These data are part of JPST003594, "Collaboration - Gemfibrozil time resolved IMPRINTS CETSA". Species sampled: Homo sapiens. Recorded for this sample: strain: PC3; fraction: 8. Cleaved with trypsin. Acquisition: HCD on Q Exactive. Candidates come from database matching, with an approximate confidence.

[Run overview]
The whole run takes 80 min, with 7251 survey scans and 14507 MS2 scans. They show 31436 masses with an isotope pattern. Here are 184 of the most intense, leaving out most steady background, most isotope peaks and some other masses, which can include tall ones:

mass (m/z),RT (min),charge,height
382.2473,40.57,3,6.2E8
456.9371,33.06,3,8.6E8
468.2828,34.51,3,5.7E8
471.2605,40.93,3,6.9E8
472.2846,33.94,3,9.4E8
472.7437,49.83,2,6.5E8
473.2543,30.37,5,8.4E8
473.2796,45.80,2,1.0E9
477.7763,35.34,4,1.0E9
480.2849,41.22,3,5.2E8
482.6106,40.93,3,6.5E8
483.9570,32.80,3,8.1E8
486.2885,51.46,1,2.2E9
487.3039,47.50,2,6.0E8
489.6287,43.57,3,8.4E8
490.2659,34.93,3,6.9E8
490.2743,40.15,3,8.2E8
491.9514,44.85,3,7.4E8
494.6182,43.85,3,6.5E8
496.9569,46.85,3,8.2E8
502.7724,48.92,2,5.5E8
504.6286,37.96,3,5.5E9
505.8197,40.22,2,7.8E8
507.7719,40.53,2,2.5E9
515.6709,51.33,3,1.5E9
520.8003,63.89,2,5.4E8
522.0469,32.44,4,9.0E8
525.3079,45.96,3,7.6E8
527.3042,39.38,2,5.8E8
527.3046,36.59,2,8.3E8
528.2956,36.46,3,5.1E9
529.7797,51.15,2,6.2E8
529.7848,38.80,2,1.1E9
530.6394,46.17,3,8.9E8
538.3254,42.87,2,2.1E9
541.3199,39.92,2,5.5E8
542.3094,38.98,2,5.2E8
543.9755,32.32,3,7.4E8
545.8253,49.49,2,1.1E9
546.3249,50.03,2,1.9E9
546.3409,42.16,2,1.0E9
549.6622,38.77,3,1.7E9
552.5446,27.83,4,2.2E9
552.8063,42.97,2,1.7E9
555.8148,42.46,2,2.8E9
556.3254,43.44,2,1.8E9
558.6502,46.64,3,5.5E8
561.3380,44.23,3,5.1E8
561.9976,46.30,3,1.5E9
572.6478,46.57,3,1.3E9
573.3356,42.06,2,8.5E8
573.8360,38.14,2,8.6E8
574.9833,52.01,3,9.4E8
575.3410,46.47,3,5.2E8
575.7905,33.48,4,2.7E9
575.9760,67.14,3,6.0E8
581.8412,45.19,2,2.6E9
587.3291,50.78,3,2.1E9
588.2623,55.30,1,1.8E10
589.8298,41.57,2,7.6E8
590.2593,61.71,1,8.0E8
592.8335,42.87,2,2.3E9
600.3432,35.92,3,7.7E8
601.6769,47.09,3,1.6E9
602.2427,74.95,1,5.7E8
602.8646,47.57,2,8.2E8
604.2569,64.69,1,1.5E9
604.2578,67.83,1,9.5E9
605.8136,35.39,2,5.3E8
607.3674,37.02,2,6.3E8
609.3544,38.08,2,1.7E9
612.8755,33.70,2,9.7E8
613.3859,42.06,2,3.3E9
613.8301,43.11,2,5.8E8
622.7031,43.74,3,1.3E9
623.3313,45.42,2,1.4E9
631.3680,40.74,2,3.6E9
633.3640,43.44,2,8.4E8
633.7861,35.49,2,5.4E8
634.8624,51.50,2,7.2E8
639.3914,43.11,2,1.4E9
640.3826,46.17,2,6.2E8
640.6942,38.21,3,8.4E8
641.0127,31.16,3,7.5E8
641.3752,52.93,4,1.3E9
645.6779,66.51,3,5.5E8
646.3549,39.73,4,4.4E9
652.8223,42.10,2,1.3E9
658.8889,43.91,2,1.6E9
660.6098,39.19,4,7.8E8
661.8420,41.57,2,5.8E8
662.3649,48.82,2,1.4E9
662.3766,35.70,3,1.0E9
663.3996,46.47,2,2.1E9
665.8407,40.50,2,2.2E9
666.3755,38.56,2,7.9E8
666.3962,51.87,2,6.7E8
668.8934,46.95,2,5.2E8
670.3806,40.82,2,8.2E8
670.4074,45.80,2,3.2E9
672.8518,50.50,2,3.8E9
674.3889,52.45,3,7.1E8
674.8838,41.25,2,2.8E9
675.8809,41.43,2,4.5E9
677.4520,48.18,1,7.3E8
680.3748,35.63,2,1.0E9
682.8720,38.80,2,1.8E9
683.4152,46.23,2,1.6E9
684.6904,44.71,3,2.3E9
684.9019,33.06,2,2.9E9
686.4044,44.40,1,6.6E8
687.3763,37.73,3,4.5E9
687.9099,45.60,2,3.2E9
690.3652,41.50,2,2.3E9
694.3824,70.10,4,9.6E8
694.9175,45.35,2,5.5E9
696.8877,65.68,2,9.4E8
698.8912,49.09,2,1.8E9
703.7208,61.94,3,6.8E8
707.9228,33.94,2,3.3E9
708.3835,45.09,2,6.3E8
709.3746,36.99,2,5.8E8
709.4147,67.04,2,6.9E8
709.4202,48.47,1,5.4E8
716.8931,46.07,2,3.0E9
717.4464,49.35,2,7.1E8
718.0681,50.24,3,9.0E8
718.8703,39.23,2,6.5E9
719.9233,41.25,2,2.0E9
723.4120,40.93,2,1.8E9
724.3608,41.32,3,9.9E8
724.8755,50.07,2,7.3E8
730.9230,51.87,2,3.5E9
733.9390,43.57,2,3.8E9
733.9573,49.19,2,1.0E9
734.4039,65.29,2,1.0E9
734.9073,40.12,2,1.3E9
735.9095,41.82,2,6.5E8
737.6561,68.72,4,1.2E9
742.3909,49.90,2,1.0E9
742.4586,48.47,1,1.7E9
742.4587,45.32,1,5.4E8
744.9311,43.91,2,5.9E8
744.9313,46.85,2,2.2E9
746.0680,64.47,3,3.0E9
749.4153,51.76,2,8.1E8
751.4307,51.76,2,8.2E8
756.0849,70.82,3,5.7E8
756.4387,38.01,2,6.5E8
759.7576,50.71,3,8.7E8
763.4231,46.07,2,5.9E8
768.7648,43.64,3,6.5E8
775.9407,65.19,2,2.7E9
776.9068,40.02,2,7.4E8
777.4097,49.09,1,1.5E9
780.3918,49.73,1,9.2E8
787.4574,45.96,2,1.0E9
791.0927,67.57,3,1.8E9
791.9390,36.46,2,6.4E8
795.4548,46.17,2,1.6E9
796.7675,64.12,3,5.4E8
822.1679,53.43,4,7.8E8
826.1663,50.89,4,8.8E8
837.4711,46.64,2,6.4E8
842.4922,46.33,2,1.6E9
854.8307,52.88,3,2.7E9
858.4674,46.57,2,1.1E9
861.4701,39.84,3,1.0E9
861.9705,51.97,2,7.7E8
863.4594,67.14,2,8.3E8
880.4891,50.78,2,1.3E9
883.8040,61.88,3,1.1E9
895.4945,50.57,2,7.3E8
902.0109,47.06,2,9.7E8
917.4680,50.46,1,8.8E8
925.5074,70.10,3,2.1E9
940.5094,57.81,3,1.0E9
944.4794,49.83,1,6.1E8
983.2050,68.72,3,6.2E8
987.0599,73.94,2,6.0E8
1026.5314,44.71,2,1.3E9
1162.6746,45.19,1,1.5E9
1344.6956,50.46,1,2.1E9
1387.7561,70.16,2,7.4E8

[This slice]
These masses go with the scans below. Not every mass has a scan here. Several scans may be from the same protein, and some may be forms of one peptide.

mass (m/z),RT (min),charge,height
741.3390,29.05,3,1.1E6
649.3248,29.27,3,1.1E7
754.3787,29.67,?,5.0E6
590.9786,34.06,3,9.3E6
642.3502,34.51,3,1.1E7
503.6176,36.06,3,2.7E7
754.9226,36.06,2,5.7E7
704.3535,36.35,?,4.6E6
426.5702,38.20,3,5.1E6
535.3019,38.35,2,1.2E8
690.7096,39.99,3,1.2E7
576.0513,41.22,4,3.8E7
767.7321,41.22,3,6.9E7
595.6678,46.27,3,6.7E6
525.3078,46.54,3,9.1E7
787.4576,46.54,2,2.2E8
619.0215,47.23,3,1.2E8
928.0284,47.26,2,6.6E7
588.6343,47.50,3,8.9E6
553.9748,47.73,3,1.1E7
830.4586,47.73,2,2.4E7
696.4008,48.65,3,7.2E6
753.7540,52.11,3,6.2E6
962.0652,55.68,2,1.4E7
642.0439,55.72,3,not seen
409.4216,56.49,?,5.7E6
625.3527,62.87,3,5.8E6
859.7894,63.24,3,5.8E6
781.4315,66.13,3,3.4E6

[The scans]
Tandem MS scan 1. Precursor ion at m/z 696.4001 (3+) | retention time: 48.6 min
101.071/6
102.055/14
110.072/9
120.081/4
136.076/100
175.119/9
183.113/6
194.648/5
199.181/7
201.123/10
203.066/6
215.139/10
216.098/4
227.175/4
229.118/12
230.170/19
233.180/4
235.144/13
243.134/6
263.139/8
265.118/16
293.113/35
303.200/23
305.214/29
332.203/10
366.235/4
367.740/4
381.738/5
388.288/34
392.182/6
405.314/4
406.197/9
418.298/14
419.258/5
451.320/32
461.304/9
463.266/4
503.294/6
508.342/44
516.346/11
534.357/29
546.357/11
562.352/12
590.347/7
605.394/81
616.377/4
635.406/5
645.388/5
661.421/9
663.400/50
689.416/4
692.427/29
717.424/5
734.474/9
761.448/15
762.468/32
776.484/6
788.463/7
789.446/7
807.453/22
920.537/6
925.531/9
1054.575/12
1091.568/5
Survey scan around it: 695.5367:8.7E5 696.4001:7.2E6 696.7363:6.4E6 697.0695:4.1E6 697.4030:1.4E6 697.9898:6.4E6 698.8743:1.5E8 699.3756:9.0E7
Ranking:
- TK(+304.21)EVYELLDSPGK(+304.21) (confident, 99%)
Peak assignments:
  102.055 imm(E)
  136.076 imm(Y)
  199.181 internal LL-CO
  201.123 internal EV-CO
  203.066 internal DS
  215.139 internal EL-CO
  227.175 internal LL
  229.118 internal EV
  235.144 internal VY-CO
  243.134 internal EL
  263.139 internal VY
  265.118 internal YE-CO
  293.113 internal YE
  303.200 y3^2
  305.214 tag ion
  332.203 b3^2
  381.738 b4^2
  392.182 internal EVY
  406.197 internal YEL
  451.320 y1
  463.266 b5^2
  508.342 y2
  516.346 b2-H2O
  534.357 b2
  562.352 internal K(+304.21)E
  605.394 y3
  635.406 a3
  645.388 b3-H2O
  661.421 internal K(+304.21)EV
  663.400 b3
  692.427 y4
  734.474 a4
  762.468 b4
  789.446 y5-H2O
  807.453 y5
  920.537 y6
  925.531 b5
  1054.575 b6

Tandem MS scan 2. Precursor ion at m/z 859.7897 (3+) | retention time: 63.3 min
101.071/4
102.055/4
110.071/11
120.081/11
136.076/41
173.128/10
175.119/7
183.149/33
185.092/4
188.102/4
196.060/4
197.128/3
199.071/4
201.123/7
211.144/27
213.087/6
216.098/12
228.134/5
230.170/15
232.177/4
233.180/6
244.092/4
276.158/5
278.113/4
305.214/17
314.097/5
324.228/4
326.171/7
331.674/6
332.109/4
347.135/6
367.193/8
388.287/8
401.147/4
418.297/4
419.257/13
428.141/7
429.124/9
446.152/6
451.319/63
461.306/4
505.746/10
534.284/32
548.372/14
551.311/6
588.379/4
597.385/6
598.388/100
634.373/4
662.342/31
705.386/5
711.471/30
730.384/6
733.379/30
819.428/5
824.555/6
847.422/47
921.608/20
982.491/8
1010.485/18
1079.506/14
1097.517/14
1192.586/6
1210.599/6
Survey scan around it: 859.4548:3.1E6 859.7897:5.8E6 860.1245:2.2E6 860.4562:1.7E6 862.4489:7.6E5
Ranking:
- (+304.21)-NDQANYSLNTDDPLIFK(+304.21) isolated at M+1 (confident, 99%)
Peak assignments:
  101.071 imm(Q)
  120.081 imm(F)
  136.076 imm(Y)
  173.128 internal SL-CO
  183.149 internal PL-CO
  185.092 internal DP-CO
  188.102 internal NT-CO
  201.123 internal SL
  211.144 internal PL
  213.087 internal DP
  216.098 internal NT
  228.134 internal LN
  244.092 internal DQ
  278.113 internal NY
  305.214 tag ion
  314.097 internal TDD-H2O
  324.228 internal PLI
  326.171 internal DPL
  332.109 internal TDD
  419.257 b1
  446.152 internal NTDD
  451.319 y1
  461.306 y5^2
  534.284 b2
  598.388 y2
  662.342 b3
  705.386 a4
  711.471 y3
  733.379 b4
  819.428 a5
  824.555 y4
  847.422 b5
  921.608 y5
  982.491 a6
  1010.485 b6
  1079.506 b7-H2O
  1097.517 b7
  1192.586 b8-H2O
  1210.599 b8

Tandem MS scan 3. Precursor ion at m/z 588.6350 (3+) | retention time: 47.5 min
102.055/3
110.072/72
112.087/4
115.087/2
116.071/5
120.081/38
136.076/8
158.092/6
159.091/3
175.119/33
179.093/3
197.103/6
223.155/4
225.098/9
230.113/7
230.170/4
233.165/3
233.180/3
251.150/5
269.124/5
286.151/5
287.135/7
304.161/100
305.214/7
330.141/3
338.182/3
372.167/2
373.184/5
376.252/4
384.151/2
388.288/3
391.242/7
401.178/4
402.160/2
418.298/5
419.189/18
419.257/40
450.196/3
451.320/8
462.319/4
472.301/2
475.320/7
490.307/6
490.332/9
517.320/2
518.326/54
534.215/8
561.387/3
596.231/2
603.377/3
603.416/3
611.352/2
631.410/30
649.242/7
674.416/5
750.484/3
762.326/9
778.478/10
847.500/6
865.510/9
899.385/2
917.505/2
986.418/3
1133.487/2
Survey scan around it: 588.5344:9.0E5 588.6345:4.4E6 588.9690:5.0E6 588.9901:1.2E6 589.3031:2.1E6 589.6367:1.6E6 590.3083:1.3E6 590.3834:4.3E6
Ranking:
- (+304.21)-NVLFSHLDDN(+0.98)ER (confident, 99%)
Peak assignments:
  102.055 imm(E)
  110.072 imm(H)
  112.087 imm(R-NH3)
  120.081 imm(F)
  158.092 y1-NH3
  175.119 y1
  197.103 internal SH-CO
  223.155 internal HL-CO
  225.098 internal SH
  251.150 internal HL
  286.151 y2-H2O
  287.135 y2-NH3
  304.161 y2
  305.214 tag ion
  338.182 internal SHL
  372.167 internal FSH
  401.178 y3-H2O
  402.160 y3-NH3
  419.189 y3
  419.257 b1
  450.196 y7^2
  490.332 a2
  518.326 b2
  534.215 y4
  603.416 a3
  631.410 b3
  649.242 y5
  750.484 a4
  762.326 y6
  778.478 b4
  847.500 b5-H2O
  865.510 b5
  899.385 y7
  986.418 y8
  1133.487 y9

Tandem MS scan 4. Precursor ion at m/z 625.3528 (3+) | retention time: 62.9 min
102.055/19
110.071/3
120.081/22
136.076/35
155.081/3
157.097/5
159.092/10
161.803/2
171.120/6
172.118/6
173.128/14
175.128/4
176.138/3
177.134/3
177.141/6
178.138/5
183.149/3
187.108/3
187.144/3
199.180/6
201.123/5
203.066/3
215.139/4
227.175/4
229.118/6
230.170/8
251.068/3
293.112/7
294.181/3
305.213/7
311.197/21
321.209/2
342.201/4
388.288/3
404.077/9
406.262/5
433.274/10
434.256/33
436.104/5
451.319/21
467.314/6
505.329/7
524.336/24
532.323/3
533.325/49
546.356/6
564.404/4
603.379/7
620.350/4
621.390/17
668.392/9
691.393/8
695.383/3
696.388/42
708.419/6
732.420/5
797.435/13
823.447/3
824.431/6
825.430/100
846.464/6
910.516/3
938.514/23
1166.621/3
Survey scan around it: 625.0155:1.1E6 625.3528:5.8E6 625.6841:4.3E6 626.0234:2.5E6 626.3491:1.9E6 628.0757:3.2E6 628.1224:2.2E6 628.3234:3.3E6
Ranking: no confident match

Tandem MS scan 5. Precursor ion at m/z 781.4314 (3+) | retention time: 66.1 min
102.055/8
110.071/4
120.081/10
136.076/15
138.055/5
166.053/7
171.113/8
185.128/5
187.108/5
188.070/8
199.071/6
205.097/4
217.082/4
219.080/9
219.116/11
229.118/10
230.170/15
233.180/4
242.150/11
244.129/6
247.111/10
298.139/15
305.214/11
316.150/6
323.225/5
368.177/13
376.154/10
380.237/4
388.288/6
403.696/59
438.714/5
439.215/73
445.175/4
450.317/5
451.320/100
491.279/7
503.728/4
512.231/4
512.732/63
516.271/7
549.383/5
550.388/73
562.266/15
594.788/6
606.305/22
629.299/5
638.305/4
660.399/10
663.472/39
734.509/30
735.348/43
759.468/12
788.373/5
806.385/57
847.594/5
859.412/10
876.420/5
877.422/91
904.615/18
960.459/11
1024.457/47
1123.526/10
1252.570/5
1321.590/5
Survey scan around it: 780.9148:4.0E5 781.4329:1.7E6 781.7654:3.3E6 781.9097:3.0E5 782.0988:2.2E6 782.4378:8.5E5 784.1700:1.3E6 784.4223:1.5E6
Ranking:
- (+304.21)-GEDEAAM(+15.99)VESVGLALVK(+304.21) (confident, 99%)
Peak assignments:
  102.055 imm(E)
  171.113 internal GL
  185.128 internal LA
  187.108 internal SV
  199.071 internal ES-H2O
  217.082 internal ES
  219.080 internal AM(+15.99)
  219.116 internal M(+15.99)V-CO
  229.118 internal VE
  242.150 internal GLA
  244.129 internal SVG
  247.111 internal M(+15.99)V
  298.139 internal VES-H2O
  305.214 tag ion
  316.150 internal VES
  376.154 internal M(+15.99)VE
  451.320 y1
  491.279 b2
  550.388 y2
  606.305 b3
  663.472 y3
  734.509 y4
  735.348 b4
  788.373 b5-H2O
  806.385 b5
  847.594 y5
  859.412 b6-H2O
  877.422 b6
  904.615 y6
  960.459 b7-CH4SO
  1024.457 b7
  1123.526 b8
  1252.570 b9
  1321.590 b10-H2O

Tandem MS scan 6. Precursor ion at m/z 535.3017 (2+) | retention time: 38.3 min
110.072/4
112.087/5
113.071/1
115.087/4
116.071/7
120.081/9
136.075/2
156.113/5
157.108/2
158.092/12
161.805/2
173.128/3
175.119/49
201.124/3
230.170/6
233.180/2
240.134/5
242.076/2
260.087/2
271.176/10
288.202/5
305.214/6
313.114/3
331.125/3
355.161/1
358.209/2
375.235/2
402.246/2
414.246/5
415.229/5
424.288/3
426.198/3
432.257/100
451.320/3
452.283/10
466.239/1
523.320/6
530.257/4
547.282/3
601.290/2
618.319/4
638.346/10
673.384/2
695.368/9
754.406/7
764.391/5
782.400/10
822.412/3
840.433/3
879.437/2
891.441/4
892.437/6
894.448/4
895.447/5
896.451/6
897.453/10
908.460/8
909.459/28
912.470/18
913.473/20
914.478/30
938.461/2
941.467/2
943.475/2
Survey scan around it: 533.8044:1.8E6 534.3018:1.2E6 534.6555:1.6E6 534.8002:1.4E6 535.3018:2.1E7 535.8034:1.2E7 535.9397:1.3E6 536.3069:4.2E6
Ranking:
- (+304.21)-FADGSIR (confident, 99%)
Peak assignments:
  112.087 imm(R-NH3)
  120.081 imm(F)
  157.108 y1-H2O
  158.092 y1-NH3
  173.128 internal SI-CO
  175.119 y1
  201.124 internal SI
  242.076 internal DGS-H2O
  260.087 internal DGS
  271.176 y2-NH3
  288.202 y2
  305.214 tag ion
  331.125 internal ADGS
  358.209 y3-NH3
  375.235 y3
  414.246 y4-H2O
  415.229 y4-NH3
  424.288 a1
  432.257 y4
  452.283 b1
  523.320 b2
  530.257 y5-NH3
  547.282 y5
  601.290 y6-NH3
  618.319 y6
  638.346 b3
  695.368 b4
  754.406 a5
  764.391 b5-H2O
  782.400 b5

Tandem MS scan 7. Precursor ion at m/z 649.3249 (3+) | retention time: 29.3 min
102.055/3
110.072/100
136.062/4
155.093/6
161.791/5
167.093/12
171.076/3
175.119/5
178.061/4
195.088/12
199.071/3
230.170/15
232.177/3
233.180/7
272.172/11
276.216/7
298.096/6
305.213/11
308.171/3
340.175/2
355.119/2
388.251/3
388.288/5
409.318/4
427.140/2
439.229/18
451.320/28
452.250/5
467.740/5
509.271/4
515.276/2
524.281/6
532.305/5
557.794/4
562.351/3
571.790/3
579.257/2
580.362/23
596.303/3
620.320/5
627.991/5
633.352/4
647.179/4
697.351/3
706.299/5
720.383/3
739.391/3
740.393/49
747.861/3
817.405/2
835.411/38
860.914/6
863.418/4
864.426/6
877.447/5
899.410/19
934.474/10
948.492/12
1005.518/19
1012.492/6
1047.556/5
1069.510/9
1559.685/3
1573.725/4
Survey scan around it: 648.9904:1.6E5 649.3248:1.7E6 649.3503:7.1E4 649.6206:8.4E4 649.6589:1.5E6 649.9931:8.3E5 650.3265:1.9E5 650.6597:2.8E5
Ranking:
- (+304.21)-M(+15.99)GSTSDLGHC(+57.02)EK(+304.21) (confident, 99%)
Peak assignments:
  102.055 imm(E)
  110.072 imm(H)
  167.093 internal GH-CO
  195.088 internal GH
  298.096 internal HC(+57.02)
  305.213 tag ion
  308.171 internal LGH
  355.119 internal GHC(+57.02)
  427.140 internal HC(+57.02)E
  439.229 y4^2
  451.320 y1
  452.250 b1
  467.740 y5^2
  509.271 b2
  515.276 y6-H2O^2
  524.281 y6^2
  532.305 b3-CH4SO
  562.351 y2-H2O
  580.362 y2
  596.303 b3
  627.991 precursor-CH4SO^3
  633.352 b4-CH4SO
  697.351 b4
  720.383 b5-CH4SO
  740.393 y3
  747.861 y11^2
  835.411 b6-CH4SO
  877.447 y4
  899.410 b6
  934.474 y5
  948.492 b7-CH4SO
  1005.518 b8-CH4SO
  1012.492 b7
  1047.556 y6
  1069.510 b8

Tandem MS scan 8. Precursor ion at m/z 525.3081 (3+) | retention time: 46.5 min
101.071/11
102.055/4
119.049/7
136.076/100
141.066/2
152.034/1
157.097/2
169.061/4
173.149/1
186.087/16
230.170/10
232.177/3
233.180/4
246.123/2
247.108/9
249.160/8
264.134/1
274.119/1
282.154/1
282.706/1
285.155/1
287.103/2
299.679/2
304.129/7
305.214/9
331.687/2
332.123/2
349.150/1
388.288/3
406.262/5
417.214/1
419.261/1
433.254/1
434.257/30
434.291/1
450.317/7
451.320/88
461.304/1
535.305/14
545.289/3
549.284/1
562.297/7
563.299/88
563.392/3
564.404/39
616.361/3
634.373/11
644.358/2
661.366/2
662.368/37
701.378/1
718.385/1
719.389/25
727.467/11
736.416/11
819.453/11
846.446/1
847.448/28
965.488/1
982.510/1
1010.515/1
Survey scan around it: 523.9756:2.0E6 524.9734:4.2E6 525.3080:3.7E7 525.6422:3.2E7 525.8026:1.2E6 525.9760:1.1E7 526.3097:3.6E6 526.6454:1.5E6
Ranking:
- (+304.21)-EEVGQYLK(+304.21) (confident, 99%)
Peak assignments:
  101.071 imm(Q)
  102.055 imm(E)
  136.076 imm(Y)
  157.097 internal VG
  186.087 internal GQ
  282.706 y2^2
  285.155 internal VGQ
  305.214 tag ion
  349.150 internal GQY
  406.262 a1
  434.257 b1
  434.291 y1-NH3
  451.320 y1
  535.305 a2
  545.289 b2-H2O
  563.299 b2
  564.404 y2
  634.373 a3
  644.358 b3-H2O
  662.368 b3
  701.378 b4-H2O
  719.389 b4
  727.467 y3
  819.453 a5
  847.448 b5
  982.510 a6
  1010.515 b6

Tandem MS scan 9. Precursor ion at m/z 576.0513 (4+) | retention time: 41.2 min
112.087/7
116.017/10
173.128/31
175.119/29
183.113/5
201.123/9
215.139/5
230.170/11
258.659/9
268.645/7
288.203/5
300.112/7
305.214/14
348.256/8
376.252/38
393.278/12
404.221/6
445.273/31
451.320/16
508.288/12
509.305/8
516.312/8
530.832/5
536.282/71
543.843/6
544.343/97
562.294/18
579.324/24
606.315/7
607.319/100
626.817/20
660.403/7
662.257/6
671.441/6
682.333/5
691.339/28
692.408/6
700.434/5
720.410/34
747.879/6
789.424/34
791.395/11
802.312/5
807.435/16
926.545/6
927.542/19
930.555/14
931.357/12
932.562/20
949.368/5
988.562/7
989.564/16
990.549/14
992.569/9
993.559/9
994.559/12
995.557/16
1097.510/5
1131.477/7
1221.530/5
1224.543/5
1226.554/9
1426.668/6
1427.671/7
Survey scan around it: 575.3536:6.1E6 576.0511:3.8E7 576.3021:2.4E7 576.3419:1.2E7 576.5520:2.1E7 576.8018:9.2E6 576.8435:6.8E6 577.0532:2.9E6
Ranking:
- (+304.21)-AC(+57.02)ALSIEESC(+57.02)RPGDK(+304.21) (confident, 99%)
Peak assignments:
  112.087 imm(R-NH3)
  173.128 internal LS-CO
  183.113 internal LS-H2O
  201.123 internal LS
  305.214 tag ion
  348.256 a1
  376.252 b1
  451.320 y1
  508.288 a2
  536.282 b2
  562.294 y7^2
  579.324 a3
  607.319 b3
  626.817 y8^2
  682.333 y9-H2O^2
  691.339 y9^2
  692.408 a4
  720.410 b4
  747.879 y10^2
  789.424 b5-H2O
  791.395 b11^2
  807.435 b5

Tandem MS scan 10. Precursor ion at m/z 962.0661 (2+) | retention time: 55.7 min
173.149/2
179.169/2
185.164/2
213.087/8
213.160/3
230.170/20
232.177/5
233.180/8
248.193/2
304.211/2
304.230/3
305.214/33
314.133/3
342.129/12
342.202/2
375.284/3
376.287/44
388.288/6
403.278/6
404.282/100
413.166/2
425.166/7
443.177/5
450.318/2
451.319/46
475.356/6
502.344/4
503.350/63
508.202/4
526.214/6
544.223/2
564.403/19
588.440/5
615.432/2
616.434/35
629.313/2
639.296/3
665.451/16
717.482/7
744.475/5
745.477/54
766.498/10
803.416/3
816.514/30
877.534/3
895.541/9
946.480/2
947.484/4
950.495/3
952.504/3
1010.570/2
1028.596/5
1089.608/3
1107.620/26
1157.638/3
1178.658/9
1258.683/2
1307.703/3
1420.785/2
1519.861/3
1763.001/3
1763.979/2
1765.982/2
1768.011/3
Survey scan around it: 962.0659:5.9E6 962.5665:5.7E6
Ranking:
- (+304.21)-VVLEAPDETTLK(+304.21) (confident, 99%)
Peak assignments:
  185.164 internal VL-CO
  213.087 internal PD
  213.160 internal VL
  305.214 tag ion
  342.129 internal PDE
  342.202 internal VLE
  376.287 a1
  404.282 b1
  413.166 internal EAPD
  443.177 internal PDET
  451.319 y1
  475.356 a2
  503.350 b2
  544.223 internal PDETT
  564.403 y2
  588.440 a3
  616.434 b3
  665.451 y3
  717.482 a4
  745.477 b4
  766.498 y4
  816.514 b5
  877.534 y5-H2O
  895.541 y5
  1010.570 y6
  1028.596 b7
  1089.608 y7-H2O
  1107.620 y7
  1157.638 b8
  1178.658 y8
  1258.683 b9
  1307.703 y9
  1420.785 y10
  1519.861 y11

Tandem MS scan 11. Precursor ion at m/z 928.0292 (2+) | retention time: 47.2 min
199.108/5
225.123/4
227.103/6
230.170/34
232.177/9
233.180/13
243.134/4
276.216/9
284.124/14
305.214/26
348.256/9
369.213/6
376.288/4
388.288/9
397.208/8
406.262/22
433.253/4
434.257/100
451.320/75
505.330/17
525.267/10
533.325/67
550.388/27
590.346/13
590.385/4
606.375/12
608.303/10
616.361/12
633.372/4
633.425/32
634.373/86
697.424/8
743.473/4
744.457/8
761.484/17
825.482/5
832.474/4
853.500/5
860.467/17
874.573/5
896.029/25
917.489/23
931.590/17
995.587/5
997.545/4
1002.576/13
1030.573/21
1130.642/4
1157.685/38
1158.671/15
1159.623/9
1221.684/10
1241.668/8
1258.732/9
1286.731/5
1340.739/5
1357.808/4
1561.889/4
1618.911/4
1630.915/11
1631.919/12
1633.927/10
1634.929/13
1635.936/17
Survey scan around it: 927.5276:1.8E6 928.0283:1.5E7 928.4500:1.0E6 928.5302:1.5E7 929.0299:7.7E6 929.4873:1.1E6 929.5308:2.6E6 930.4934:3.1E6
Ranking:
- (+304.21)-EVTPEGLQM(+15.99)VK(+304.21) (confident, 99%)
Peak assignments:
  199.108 internal TP
  227.103 internal PE
  284.124 internal PEG
  305.214 tag ion
  397.208 internal PEGL
  406.262 a1
  434.257 b1
  451.320 y1
  505.330 a2
  525.267 internal PEGLQ
  533.325 b2
  550.388 y2
  606.375 a3
  616.361 b3-H2O
  633.425 y3-CH4SO
  634.373 b3
  697.424 y3
  761.484 y4-CH4SO
  825.482 y4
  832.474 a5
  860.467 b5
  874.573 y5-CH4SO
  896.029 precursor-CH4SO^2
  917.489 b6
  931.590 y6-CH4SO
  995.587 y6
  1002.576 a7
  1030.573 b7
  1157.685 y8-CH4SO
  1221.684 y8
  1241.668 b9-CH4SO
  1258.732 y9-CH4SO
  1340.739 b10-CH4SO
  1357.808 y10-CH4SO

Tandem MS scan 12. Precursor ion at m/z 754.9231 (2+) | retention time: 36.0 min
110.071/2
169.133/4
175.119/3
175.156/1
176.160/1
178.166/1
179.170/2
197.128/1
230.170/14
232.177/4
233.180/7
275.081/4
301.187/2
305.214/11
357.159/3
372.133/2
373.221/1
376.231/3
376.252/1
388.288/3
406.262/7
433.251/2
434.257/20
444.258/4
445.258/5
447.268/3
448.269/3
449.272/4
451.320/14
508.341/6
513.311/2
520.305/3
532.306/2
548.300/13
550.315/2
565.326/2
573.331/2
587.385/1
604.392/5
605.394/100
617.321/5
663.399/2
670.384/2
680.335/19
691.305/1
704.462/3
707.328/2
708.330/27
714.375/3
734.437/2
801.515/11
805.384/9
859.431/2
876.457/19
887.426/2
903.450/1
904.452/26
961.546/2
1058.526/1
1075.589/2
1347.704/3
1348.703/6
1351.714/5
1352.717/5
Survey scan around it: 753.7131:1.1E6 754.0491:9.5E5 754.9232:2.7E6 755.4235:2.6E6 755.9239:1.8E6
Ranking:
- (+304.21)-ENC(+57.02)PVPGK(+304.21) (probable, 90%)
Peak assignments:
  169.133 internal PV-CO
  197.128 internal PV
  275.081 internal NC(+57.02)
  305.214 tag ion
  357.159 internal C(+57.02)PV
  372.133 internal NC(+57.02)P
  406.262 a1
  434.257 b1
  451.320 y1
  508.341 y2
  520.305 a2
  548.300 b2
  587.385 y3-H2O
  605.394 y3
  680.335 a3
  691.305 b3-NH3
  704.462 y4
  708.330 b3
  801.515 y5
  805.384 b4
  876.457 a5
  887.426 b5-NH3
  904.452 b5
  961.546 y6
  1058.526 b7
  1075.589 y7

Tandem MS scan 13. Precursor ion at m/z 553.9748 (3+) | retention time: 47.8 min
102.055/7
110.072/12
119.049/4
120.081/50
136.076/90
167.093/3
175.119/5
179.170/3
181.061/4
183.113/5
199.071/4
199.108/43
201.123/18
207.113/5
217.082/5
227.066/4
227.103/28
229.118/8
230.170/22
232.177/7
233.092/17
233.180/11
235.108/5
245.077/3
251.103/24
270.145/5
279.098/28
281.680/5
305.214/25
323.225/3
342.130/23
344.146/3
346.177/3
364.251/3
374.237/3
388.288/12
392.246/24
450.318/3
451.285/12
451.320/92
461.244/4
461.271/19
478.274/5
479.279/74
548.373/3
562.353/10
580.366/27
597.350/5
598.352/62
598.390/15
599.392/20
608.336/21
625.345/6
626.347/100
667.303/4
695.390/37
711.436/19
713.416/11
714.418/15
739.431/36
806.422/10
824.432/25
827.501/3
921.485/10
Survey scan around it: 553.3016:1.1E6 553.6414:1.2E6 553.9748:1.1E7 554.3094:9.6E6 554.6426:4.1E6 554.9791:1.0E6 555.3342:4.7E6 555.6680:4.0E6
Ranking:
- (+304.21)-SSFLPEDEK(+304.21) (confident, 99%)
Peak assignments:
  102.055 imm(E)
  120.081 imm(F)
  199.108 internal PE-CO
  207.113 internal SF-CO
  217.082 internal ED-CO
  227.066 internal ED-H2O
  227.103 internal PE
  235.108 internal SF
  245.077 internal ED
  281.680 y2-H2O^2
  305.214 tag ion
  342.130 internal PED
  364.251 a1
  392.246 b1
  451.285 a2
  451.320 y1
  461.244 y5^2
  461.271 b2-H2O
  479.279 b2
  562.353 y2-H2O
  580.366 y2
  598.352 a3
  608.336 b3-H2O
  626.347 b3
  695.390 y3
  711.436 a4
  739.431 b4
  806.422 y4-H2O
  824.432 y4
  921.485 y5

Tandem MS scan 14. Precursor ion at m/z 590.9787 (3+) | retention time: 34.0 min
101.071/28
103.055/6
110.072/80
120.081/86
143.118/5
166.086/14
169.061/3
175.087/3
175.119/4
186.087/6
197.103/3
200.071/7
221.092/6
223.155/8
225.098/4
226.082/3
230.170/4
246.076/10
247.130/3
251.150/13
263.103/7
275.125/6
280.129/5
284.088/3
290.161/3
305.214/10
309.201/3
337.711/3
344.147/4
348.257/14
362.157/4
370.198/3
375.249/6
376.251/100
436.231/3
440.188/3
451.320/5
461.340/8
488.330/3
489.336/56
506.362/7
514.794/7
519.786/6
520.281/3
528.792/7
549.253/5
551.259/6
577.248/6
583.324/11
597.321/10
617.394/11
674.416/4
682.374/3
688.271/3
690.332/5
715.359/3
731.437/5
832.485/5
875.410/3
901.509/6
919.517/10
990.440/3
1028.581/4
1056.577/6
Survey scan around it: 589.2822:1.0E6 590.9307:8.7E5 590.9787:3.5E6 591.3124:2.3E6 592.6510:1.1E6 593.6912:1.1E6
Ranking:
- (+304.21)-AIQGGTSHHLGQNF (confident, 99%)
Peak assignments:
  101.071 imm(Q)
  110.072 imm(H)
  120.081 imm(F)
  166.086 y1
  186.087 internal QG
  197.103 internal SH-CO
  223.155 internal HL-CO
  225.098 internal SH
  247.130 internal HH-CO
  251.150 internal HL
  263.103 y2-NH3
  275.125 internal HH
  280.129 y2
  305.214 tag ion
  344.147 internal SHH-H2O
  348.257 a1
  362.157 internal SHH
  376.251 b1
  436.231 internal HLGQ
  461.340 a2
  489.336 b2
  519.786 b8-H2O^2
  520.281 b8-NH3^2
  528.792 b8^2
  597.321 b9^2
  617.394 b3
  674.416 b4
  682.374 b11^2
  715.359 y6
  731.437 b5
  832.485 b6
  901.509 b7-H2O
  919.517 b7
  1028.581 a8
  1056.577 b8

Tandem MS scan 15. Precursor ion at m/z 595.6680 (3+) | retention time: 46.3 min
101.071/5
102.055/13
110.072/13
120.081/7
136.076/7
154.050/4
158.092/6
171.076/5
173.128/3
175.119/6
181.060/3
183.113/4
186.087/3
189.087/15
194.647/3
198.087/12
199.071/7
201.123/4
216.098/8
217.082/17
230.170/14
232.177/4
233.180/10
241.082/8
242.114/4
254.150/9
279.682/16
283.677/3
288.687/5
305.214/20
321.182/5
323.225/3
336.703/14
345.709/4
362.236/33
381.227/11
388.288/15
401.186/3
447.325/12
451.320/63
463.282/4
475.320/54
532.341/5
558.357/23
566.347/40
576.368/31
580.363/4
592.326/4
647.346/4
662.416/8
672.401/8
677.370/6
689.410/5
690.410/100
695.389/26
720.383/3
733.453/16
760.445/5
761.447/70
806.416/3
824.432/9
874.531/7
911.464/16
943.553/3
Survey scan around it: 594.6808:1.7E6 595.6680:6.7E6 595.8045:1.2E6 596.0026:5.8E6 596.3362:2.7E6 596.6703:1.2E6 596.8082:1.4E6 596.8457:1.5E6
Ranking:
- (+304.21)-GITNALSEEDK(+304.21) (confident, 99%)
Peak assignments:
  102.055 imm(E)
  158.092 internal NA-CO
  173.128 internal LS-CO
  183.113 internal LS-H2O
  186.087 internal NA
  189.087 internal SE-CO
  198.087 internal TN-H2O
  199.071 internal SE-H2O
  201.123 internal LS
  216.098 internal TN
  217.082 internal SE
  283.677 y2^2
  305.214 tag ion
  362.236 b1
  447.325 a2
  451.320 y1
  475.320 b2
  558.357 b3-H2O
  566.347 y2
  576.368 b3
  662.416 a4
  672.401 b4-H2O
  690.410 b4
  695.389 y3
  733.453 a5
  761.447 b5
  806.416 y4-H2O
  824.432 y4
  874.531 b6
  911.464 y5
  943.553 b7-H2O

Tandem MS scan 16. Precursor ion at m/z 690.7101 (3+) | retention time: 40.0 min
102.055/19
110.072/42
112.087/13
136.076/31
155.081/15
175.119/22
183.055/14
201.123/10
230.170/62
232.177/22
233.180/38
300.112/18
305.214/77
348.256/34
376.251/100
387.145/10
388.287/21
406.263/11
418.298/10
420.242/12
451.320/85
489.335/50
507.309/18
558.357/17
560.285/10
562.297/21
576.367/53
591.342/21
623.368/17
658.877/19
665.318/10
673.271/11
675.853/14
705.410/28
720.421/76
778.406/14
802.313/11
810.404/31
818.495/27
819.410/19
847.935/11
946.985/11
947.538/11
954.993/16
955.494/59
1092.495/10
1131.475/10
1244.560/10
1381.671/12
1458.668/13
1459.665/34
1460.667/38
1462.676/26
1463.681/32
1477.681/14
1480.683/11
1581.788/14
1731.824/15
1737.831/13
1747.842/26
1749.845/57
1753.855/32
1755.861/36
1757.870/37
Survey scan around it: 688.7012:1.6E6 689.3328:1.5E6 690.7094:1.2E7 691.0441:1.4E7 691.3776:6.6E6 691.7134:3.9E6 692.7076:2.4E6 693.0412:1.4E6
Relative to scan 9, this peptide measures about 231.07 Da lighter. The peaks in common include scan 9's b1, y1 and y7^2. Moved by the same mass, divided by the ion's charge: scan 9's b4 to 489.335 (b2 here), b5 to 576.367 (b3 here), b11^2 to 675.853 (b9^2 here).
Ranking:
- (+304.21)-ALSIEESC(+57.02)RPGDK(+304.21) (confident, 99%)
Peak assignments:
  102.055 imm(E)
  112.087 imm(R-NH3)
  305.214 tag ion
  348.256 a1
  376.251 b1
  451.320 y1
  489.335 b2
  558.357 b3-H2O
  562.297 y7^2
  576.367 b3
  623.368 y3
  675.853 b9^2
  720.421 y4
  810.404 b12^2
  818.495 b5
  847.935 y12^2
  947.538 b6
  1381.671 y9
  1581.788 y11

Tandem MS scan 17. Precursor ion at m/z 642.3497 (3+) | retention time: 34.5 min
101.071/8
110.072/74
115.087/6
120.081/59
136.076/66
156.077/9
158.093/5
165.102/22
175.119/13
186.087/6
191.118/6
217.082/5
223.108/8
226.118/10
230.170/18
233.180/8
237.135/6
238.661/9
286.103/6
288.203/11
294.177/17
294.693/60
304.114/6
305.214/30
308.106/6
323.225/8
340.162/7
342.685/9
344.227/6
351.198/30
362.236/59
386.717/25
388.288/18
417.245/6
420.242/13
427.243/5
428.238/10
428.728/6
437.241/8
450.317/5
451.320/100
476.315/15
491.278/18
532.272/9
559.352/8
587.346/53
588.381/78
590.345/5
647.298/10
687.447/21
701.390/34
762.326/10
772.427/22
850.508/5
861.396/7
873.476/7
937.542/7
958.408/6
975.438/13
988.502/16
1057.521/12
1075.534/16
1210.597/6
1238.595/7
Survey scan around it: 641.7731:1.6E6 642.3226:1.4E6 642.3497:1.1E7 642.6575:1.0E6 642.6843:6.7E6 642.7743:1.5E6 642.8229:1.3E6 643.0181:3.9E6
Ranking:
- (+304.21)-GPQNATDSYVHK(+304.21) (confident, 99%)
Peak assignments:
  101.071 imm(Q)
  110.072 imm(H)
  136.076 imm(Y)
  158.093 internal NA-CO
  186.087 internal NA
  217.082 internal TD
  226.118 internal PQ
  237.135 internal VH
  286.103 internal TDS-H2O
  294.693 y2^2
  304.114 internal TDS
  305.214 tag ion
  340.162 internal PQN
  344.227 y3^2
  362.236 b1
  417.245 y4-NH3^2
  451.320 y1
  559.352 a3
  587.346 b3
  588.381 y2
  687.447 y3
  701.390 b4
  772.427 b5
  850.508 y4
  873.476 b6
  937.542 y5
  988.502 b7
  1057.521 b8-H2O
  1075.534 b8
  1210.597 a9
  1238.595 b9

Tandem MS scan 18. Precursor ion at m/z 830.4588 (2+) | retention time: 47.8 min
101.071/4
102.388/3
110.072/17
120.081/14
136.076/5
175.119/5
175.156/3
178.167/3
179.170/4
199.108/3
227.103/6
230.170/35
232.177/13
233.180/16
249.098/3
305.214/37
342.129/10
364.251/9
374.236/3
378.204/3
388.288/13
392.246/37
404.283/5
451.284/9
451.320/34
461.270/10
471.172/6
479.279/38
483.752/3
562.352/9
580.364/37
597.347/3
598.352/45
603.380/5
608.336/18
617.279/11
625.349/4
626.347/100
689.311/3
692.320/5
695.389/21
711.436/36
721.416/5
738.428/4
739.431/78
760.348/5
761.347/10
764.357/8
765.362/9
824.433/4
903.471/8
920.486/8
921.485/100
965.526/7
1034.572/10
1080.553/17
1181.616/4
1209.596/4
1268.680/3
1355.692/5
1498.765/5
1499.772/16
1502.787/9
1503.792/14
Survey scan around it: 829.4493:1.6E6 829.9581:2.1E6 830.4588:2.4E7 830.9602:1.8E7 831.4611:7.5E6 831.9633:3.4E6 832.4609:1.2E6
The same neutral mass as scan 13, in a different charge state and at about the same time. Shared peaks include scan 13's b2, b3, b4, y1, y2, y3, y4 and y5.
Ranking:
- (+304.21)-SSFLPEDEK(+304.21) (confident, 99%)
Peak assignments:
  120.081 imm(F)
  199.108 internal PE-CO
  227.103 internal PE
  305.214 tag ion
  342.129 internal PED
  364.251 a1
  392.246 b1
  451.284 a2
  451.320 y1
  461.270 b2-H2O
  471.172 internal PEDE
  479.279 b2
  562.352 y2-H2O
  580.364 y2
  598.352 a3
  608.336 b3-H2O
  626.347 b3
  695.389 y3
  711.436 a4
  721.416 b4-H2O
  739.431 b4
  824.433 y4
  903.471 y5-H2O
  921.485 y5
  965.526 b6
  1034.572 y6
  1080.553 b7
  1209.596 b8
  1268.680 y8

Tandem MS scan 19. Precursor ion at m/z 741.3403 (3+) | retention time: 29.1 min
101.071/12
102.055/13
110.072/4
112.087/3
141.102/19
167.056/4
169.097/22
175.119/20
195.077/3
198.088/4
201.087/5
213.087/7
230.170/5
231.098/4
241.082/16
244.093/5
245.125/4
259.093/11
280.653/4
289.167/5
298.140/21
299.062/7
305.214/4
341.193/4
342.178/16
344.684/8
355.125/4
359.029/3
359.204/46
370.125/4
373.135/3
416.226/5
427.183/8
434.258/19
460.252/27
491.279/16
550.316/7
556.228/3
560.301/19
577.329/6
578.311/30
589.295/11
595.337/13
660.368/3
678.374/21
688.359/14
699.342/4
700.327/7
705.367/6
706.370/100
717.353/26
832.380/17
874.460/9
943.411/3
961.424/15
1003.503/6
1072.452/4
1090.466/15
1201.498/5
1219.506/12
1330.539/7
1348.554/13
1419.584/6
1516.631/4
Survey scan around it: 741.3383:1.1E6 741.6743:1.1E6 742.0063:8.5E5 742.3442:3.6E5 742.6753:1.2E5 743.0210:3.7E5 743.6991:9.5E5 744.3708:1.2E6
Ranking:
- (+304.21)-EGSQPAEEEEDQETPSR (confident, 99%)
Peak assignments:
  101.071 imm(Q)
  102.055 imm(E)
  112.087 imm(R-NH3)
  141.102 internal PA-CO
  169.097 internal PA
  175.119 y1
  201.087 internal AE
  213.087 internal ET-H2O
  231.098 internal ET
  241.082 internal EE-H2O
  244.093 internal DQ
  245.125 y2-NH3
  259.093 internal EE
  298.140 internal PAE
  305.214 tag ion
  341.193 y3-H2O
  342.178 y3-NH3
  355.125 internal EDQ-H2O
  359.204 y3
  373.135 internal EDQ
  427.183 internal PAEE
  434.258 b1
  460.252 y4
  491.279 b2
  550.316 a3
  556.228 internal PAEEE
  560.301 b3-H2O
  578.311 b3
  589.295 y5
  678.374 a4
  688.359 b4-H2O
  699.342 y6-H2O
  700.327 y6-NH3
  706.370 b4
  717.353 y6
  832.380 y7
  874.460 b6
  943.411 y8-H2O
  961.424 y8
  1003.503 b7
  1072.452 y9-H2O
  1090.466 y9
  1201.498 y10-H2O
  1219.506 y10
  1330.539 y11-H2O
  1348.554 y11
  1419.584 y12
  1516.631 y13

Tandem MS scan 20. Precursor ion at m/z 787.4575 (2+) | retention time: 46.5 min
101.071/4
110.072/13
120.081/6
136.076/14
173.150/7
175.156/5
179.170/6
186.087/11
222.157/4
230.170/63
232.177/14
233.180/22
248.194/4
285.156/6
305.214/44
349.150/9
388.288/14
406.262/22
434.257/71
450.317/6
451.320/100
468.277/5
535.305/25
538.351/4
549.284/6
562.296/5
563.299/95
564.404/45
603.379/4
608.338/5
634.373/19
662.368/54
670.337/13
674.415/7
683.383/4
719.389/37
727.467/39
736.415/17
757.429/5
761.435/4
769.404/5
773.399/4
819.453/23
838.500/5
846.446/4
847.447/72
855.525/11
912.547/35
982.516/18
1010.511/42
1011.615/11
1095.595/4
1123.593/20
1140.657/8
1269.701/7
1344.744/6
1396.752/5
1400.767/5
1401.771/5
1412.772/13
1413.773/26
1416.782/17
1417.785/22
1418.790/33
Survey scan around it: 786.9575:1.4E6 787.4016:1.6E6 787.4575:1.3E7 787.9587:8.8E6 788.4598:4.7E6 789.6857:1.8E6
The same neutral mass as scan 8, at another charge and at about the same time. Recurring here: that scan's b2, b3, b4, b5, b6, y1, y2 and y3.
Ranking:
- (+304.21)-EEVGQYLK(+304.21) (confident, 99%)
Peak assignments:
  101.071 imm(Q)
  136.076 imm(Y)
  186.087 internal GQ
  285.156 internal VGQ
  305.214 tag ion
  349.150 internal GQY
  406.262 a1
  434.257 b1
  451.320 y1
  535.305 a2
  563.299 b2
  564.404 y2
  634.373 a3
  662.368 b3
  719.389 b4
  727.467 y3
  819.453 a5
  838.500 y4-NH3
  847.447 b5
  855.525 y4
  912.547 y5
  982.516 a6
  1010.511 b6
  1011.615 y6
  1095.595 a7
  1123.593 b7
  1140.657 y7

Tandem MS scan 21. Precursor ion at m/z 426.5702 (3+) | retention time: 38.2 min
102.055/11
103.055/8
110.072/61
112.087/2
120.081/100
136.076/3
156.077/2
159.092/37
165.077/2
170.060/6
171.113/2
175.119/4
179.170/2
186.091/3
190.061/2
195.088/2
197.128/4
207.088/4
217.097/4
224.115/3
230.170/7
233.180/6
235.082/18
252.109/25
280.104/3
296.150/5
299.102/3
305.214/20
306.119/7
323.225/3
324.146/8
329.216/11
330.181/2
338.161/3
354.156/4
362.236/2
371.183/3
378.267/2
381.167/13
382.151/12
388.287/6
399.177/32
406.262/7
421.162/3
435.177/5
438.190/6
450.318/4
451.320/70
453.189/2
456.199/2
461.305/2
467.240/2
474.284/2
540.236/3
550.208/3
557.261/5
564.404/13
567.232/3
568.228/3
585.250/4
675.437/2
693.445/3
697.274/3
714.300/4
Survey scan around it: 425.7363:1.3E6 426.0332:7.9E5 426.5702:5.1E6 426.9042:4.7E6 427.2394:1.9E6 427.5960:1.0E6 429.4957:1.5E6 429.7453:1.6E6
Ranking:
- FNHWELK(+304.21) (probable, 95%)
Peak assignments:
  102.055 imm(E)
  110.072 imm(H)
  120.081 imm(F)
  159.092 imm(W)
  224.115 internal NH-CO
  252.109 internal NH
  296.150 internal HW-CO
  305.214 tag ion
  324.146 internal HW
  371.183 a3
  381.167 b3-H2O
  382.151 b3-NH3
  399.177 b3
  435.177 internal HWE-H2O
  438.190 internal NHW
  451.320 y1
  453.189 internal HWE
  564.404 y2
  567.232 internal NHWE
  568.228 b4-NH3
  675.437 y3-H2O
  693.445 y3
  697.274 b5-NH3
  714.300 b5

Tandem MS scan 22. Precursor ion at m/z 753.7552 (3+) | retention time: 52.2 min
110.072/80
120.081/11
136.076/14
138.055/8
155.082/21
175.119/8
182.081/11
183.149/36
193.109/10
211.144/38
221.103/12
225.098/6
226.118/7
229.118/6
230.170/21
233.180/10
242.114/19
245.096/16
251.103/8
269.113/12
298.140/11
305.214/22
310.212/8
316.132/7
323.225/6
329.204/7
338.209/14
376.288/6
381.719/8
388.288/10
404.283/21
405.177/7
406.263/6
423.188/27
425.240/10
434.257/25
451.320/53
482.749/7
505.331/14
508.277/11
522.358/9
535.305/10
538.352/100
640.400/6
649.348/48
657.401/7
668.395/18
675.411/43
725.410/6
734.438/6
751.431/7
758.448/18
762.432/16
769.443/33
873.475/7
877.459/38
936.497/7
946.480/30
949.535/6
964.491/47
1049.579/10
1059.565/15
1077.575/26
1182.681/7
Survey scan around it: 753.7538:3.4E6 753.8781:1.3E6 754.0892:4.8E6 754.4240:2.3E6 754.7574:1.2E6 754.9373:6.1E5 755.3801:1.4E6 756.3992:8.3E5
Ranking:
- (+304.21)-ETNLDSLPLVDT(-18.01)HSK(+304.21) (probable, 85%)
Peak assignments:
  110.072 imm(H)
  183.149 internal LP-CO
  193.109 internal T(-18.01)H-CO
  211.144 internal LP
  221.103 internal T(-18.01)H
  225.098 internal HS
  229.118 internal LD
  298.140 internal VDT(-18.01)
  305.214 tag ion
  310.212 internal PLV
  329.204 y3-H2O^2
  338.209 y3^2
  406.263 a1
  425.240 internal PLVD
  434.257 b1
  451.320 y1
  508.277 internal PLVDT(-18.01)
  535.305 b2
  538.352 y2
  649.348 b3
  657.401 y3-H2O
  675.411 y3
  734.438 a4
  758.448 y4
  762.432 b4
  873.475 y5
  877.459 b5
  936.497 a6
  946.480 b6-H2O
  964.491 b6
  1049.579 a7
  1059.565 b7-H2O
  1077.575 b7
  1182.681 y8

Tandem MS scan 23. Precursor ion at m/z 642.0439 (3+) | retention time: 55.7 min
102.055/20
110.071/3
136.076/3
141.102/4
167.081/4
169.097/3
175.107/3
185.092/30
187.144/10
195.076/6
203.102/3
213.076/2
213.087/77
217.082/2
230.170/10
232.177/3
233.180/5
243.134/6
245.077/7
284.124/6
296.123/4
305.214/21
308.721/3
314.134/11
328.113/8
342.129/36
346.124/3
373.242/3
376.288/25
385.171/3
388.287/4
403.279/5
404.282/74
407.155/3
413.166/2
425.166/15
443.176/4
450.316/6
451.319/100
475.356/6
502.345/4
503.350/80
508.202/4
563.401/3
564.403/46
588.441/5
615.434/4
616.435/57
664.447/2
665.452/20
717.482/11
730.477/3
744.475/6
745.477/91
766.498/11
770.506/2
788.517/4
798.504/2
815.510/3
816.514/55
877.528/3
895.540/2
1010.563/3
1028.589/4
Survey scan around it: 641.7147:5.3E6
Ranking:
- (+304.21)-VVLEAPDETTLK(+304.21) isolated at M+1 (probable, 90%)
Peak assignments:
  102.055 imm(E)
  141.102 internal AP-CO
  169.097 internal AP
  175.107 internal TT-CO
  185.092 internal PD-CO
  203.102 internal TT
  213.087 internal PD
  217.082 internal DE-CO
  243.134 internal LE
  245.077 internal DE
  284.124 internal APD
  305.214 tag ion
  328.113 internal DET-H2O
  342.129 internal PDE
  346.124 internal DET
  376.288 a1
  404.282 b1
  413.166 internal EAPD
  443.176 internal PDET
  451.319 y1
  475.356 a2
  503.350 b2
  564.403 y2
  588.441 a3
  616.435 b3
  665.452 y3
  717.482 a4
  745.477 b4
  766.498 y4
  788.517 a5
  798.504 b5-H2O
  816.514 b5
  877.528 y5-H2O
  895.540 y5
  1010.563 y6
  1028.589 b7

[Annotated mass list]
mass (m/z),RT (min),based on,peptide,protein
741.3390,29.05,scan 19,(+304.21)-EGSQPAEEEEDQETPSR,ACIN1
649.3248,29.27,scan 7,(+304.21)-M(+15.99)GSTSDLGHC(+57.02)EK(+304.21),PAICS
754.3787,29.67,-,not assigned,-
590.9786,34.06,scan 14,(+304.21)-AIQGGTSHHLGQNF,EPRS1
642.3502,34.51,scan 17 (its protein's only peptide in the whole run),(+304.21)-GPQNATDSYVHK(+304.21),PLRG1 (rests on one peptide)
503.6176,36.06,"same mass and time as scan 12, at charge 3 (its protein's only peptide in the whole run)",(+304.21)-ENC(+57.02)PVPGK(+304.21),TK1 (rests on one peptide)
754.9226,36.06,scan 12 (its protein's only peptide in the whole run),(+304.21)-ENC(+57.02)PVPGK(+304.21),TK1 (rests on one peptide)
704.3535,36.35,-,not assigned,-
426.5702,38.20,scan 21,FNHWELK(+304.21),EPRS1
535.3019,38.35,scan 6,(+304.21)-FADGSIR,SDHA
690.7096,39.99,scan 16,(+304.21)-ALSIEESC(+57.02)RPGDK(+304.21),SDHA
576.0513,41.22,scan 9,(+304.21)-AC(+57.02)ALSIEESC(+57.02)RPGDK(+304.21),SDHA
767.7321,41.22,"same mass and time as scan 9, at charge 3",(+304.21)-AC(+57.02)ALSIEESC(+57.02)RPGDK(+304.21),SDHA
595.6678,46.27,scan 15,(+304.21)-GITNALSEEDK(+304.21),EPRS1
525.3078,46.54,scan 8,(+304.21)-EEVGQYLK(+304.21),PTRHD1
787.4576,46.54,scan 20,(+304.21)-EEVGQYLK(+304.21),PTRHD1
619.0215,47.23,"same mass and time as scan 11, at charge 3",(+304.21)-EVTPEGLQM(+15.99)VK(+304.21),PAICS
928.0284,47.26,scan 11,(+304.21)-EVTPEGLQM(+15.99)VK(+304.21),PAICS
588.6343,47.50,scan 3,(+304.21)-NVLFSHLDDN(+0.98)ER,PRKAR1A
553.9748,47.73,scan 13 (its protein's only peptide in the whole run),(+304.21)-SSFLPEDEK(+304.21),ADA (rests on one peptide)
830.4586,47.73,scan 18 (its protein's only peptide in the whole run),(+304.21)-SSFLPEDEK(+304.21),ADA (rests on one peptide)
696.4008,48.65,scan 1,TK(+304.21)EVYELLDSPGK(+304.21),PAICS
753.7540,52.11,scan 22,(+304.21)-ETNLDSLPLVDT(-18.01)HSK(+304.21),VIM
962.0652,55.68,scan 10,(+304.21)-VVLEAPDETTLK(+304.21),PTRHD1
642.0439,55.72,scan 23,(+304.21)-VVLEAPDETTLK(+304.21) isolated at M+1,PTRHD1
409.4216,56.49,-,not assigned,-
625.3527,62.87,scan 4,not assigned,-
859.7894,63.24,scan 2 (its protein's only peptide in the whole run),(+304.21)-NDQANYSLNTDDPLIFK(+304.21) isolated at M+1,ADA (rests on one peptide)
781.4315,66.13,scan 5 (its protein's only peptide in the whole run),(+304.21)-GEDEAAM(+15.99)VESVGLALVK(+304.21),GNE (rests on one peptide)

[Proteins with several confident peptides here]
- Scans 1, 7 and 11: 3 peptides of Bifunctional phosphoribosylaminoimidazole carboxylase/phosphoribosylaminoimidazole succinocarboxamide synthetase (PAICS, P22234). These scans cover residues 18-30, 236-246 and 272-283 of its 425 residues.
- Scans 2, 13 and 18: 2 peptides of Adenosine deaminase (ADA, P00813). These scans cover residues 285-301 and 332-340 of its 363 residues.
- Scans 6, 9 and 16: 3 peptides of Succinate dehydrogenase [ubiquinone] flavoprotein subunit, mitochondrial (SDHA, P31040). These scans cover residues 466-480 and 501-507 of its 664 residues.
- Scans 8, 10, 20 and 23: 2 peptides of Putative peptidyl-tRNA hydrolase PTRHD1 (PTRHD1, Q6GMV3). These scans cover residues 81-92 and 127-134 of its 140 residues.
- Scans 14, 15 and 21: 3 peptides of Bifunctional glutamate/proline--tRNA ligase (EPRS1, P07814). These scans cover residues 1235-1248, 1310-1320 and 1355-1361 of its 1512 residues.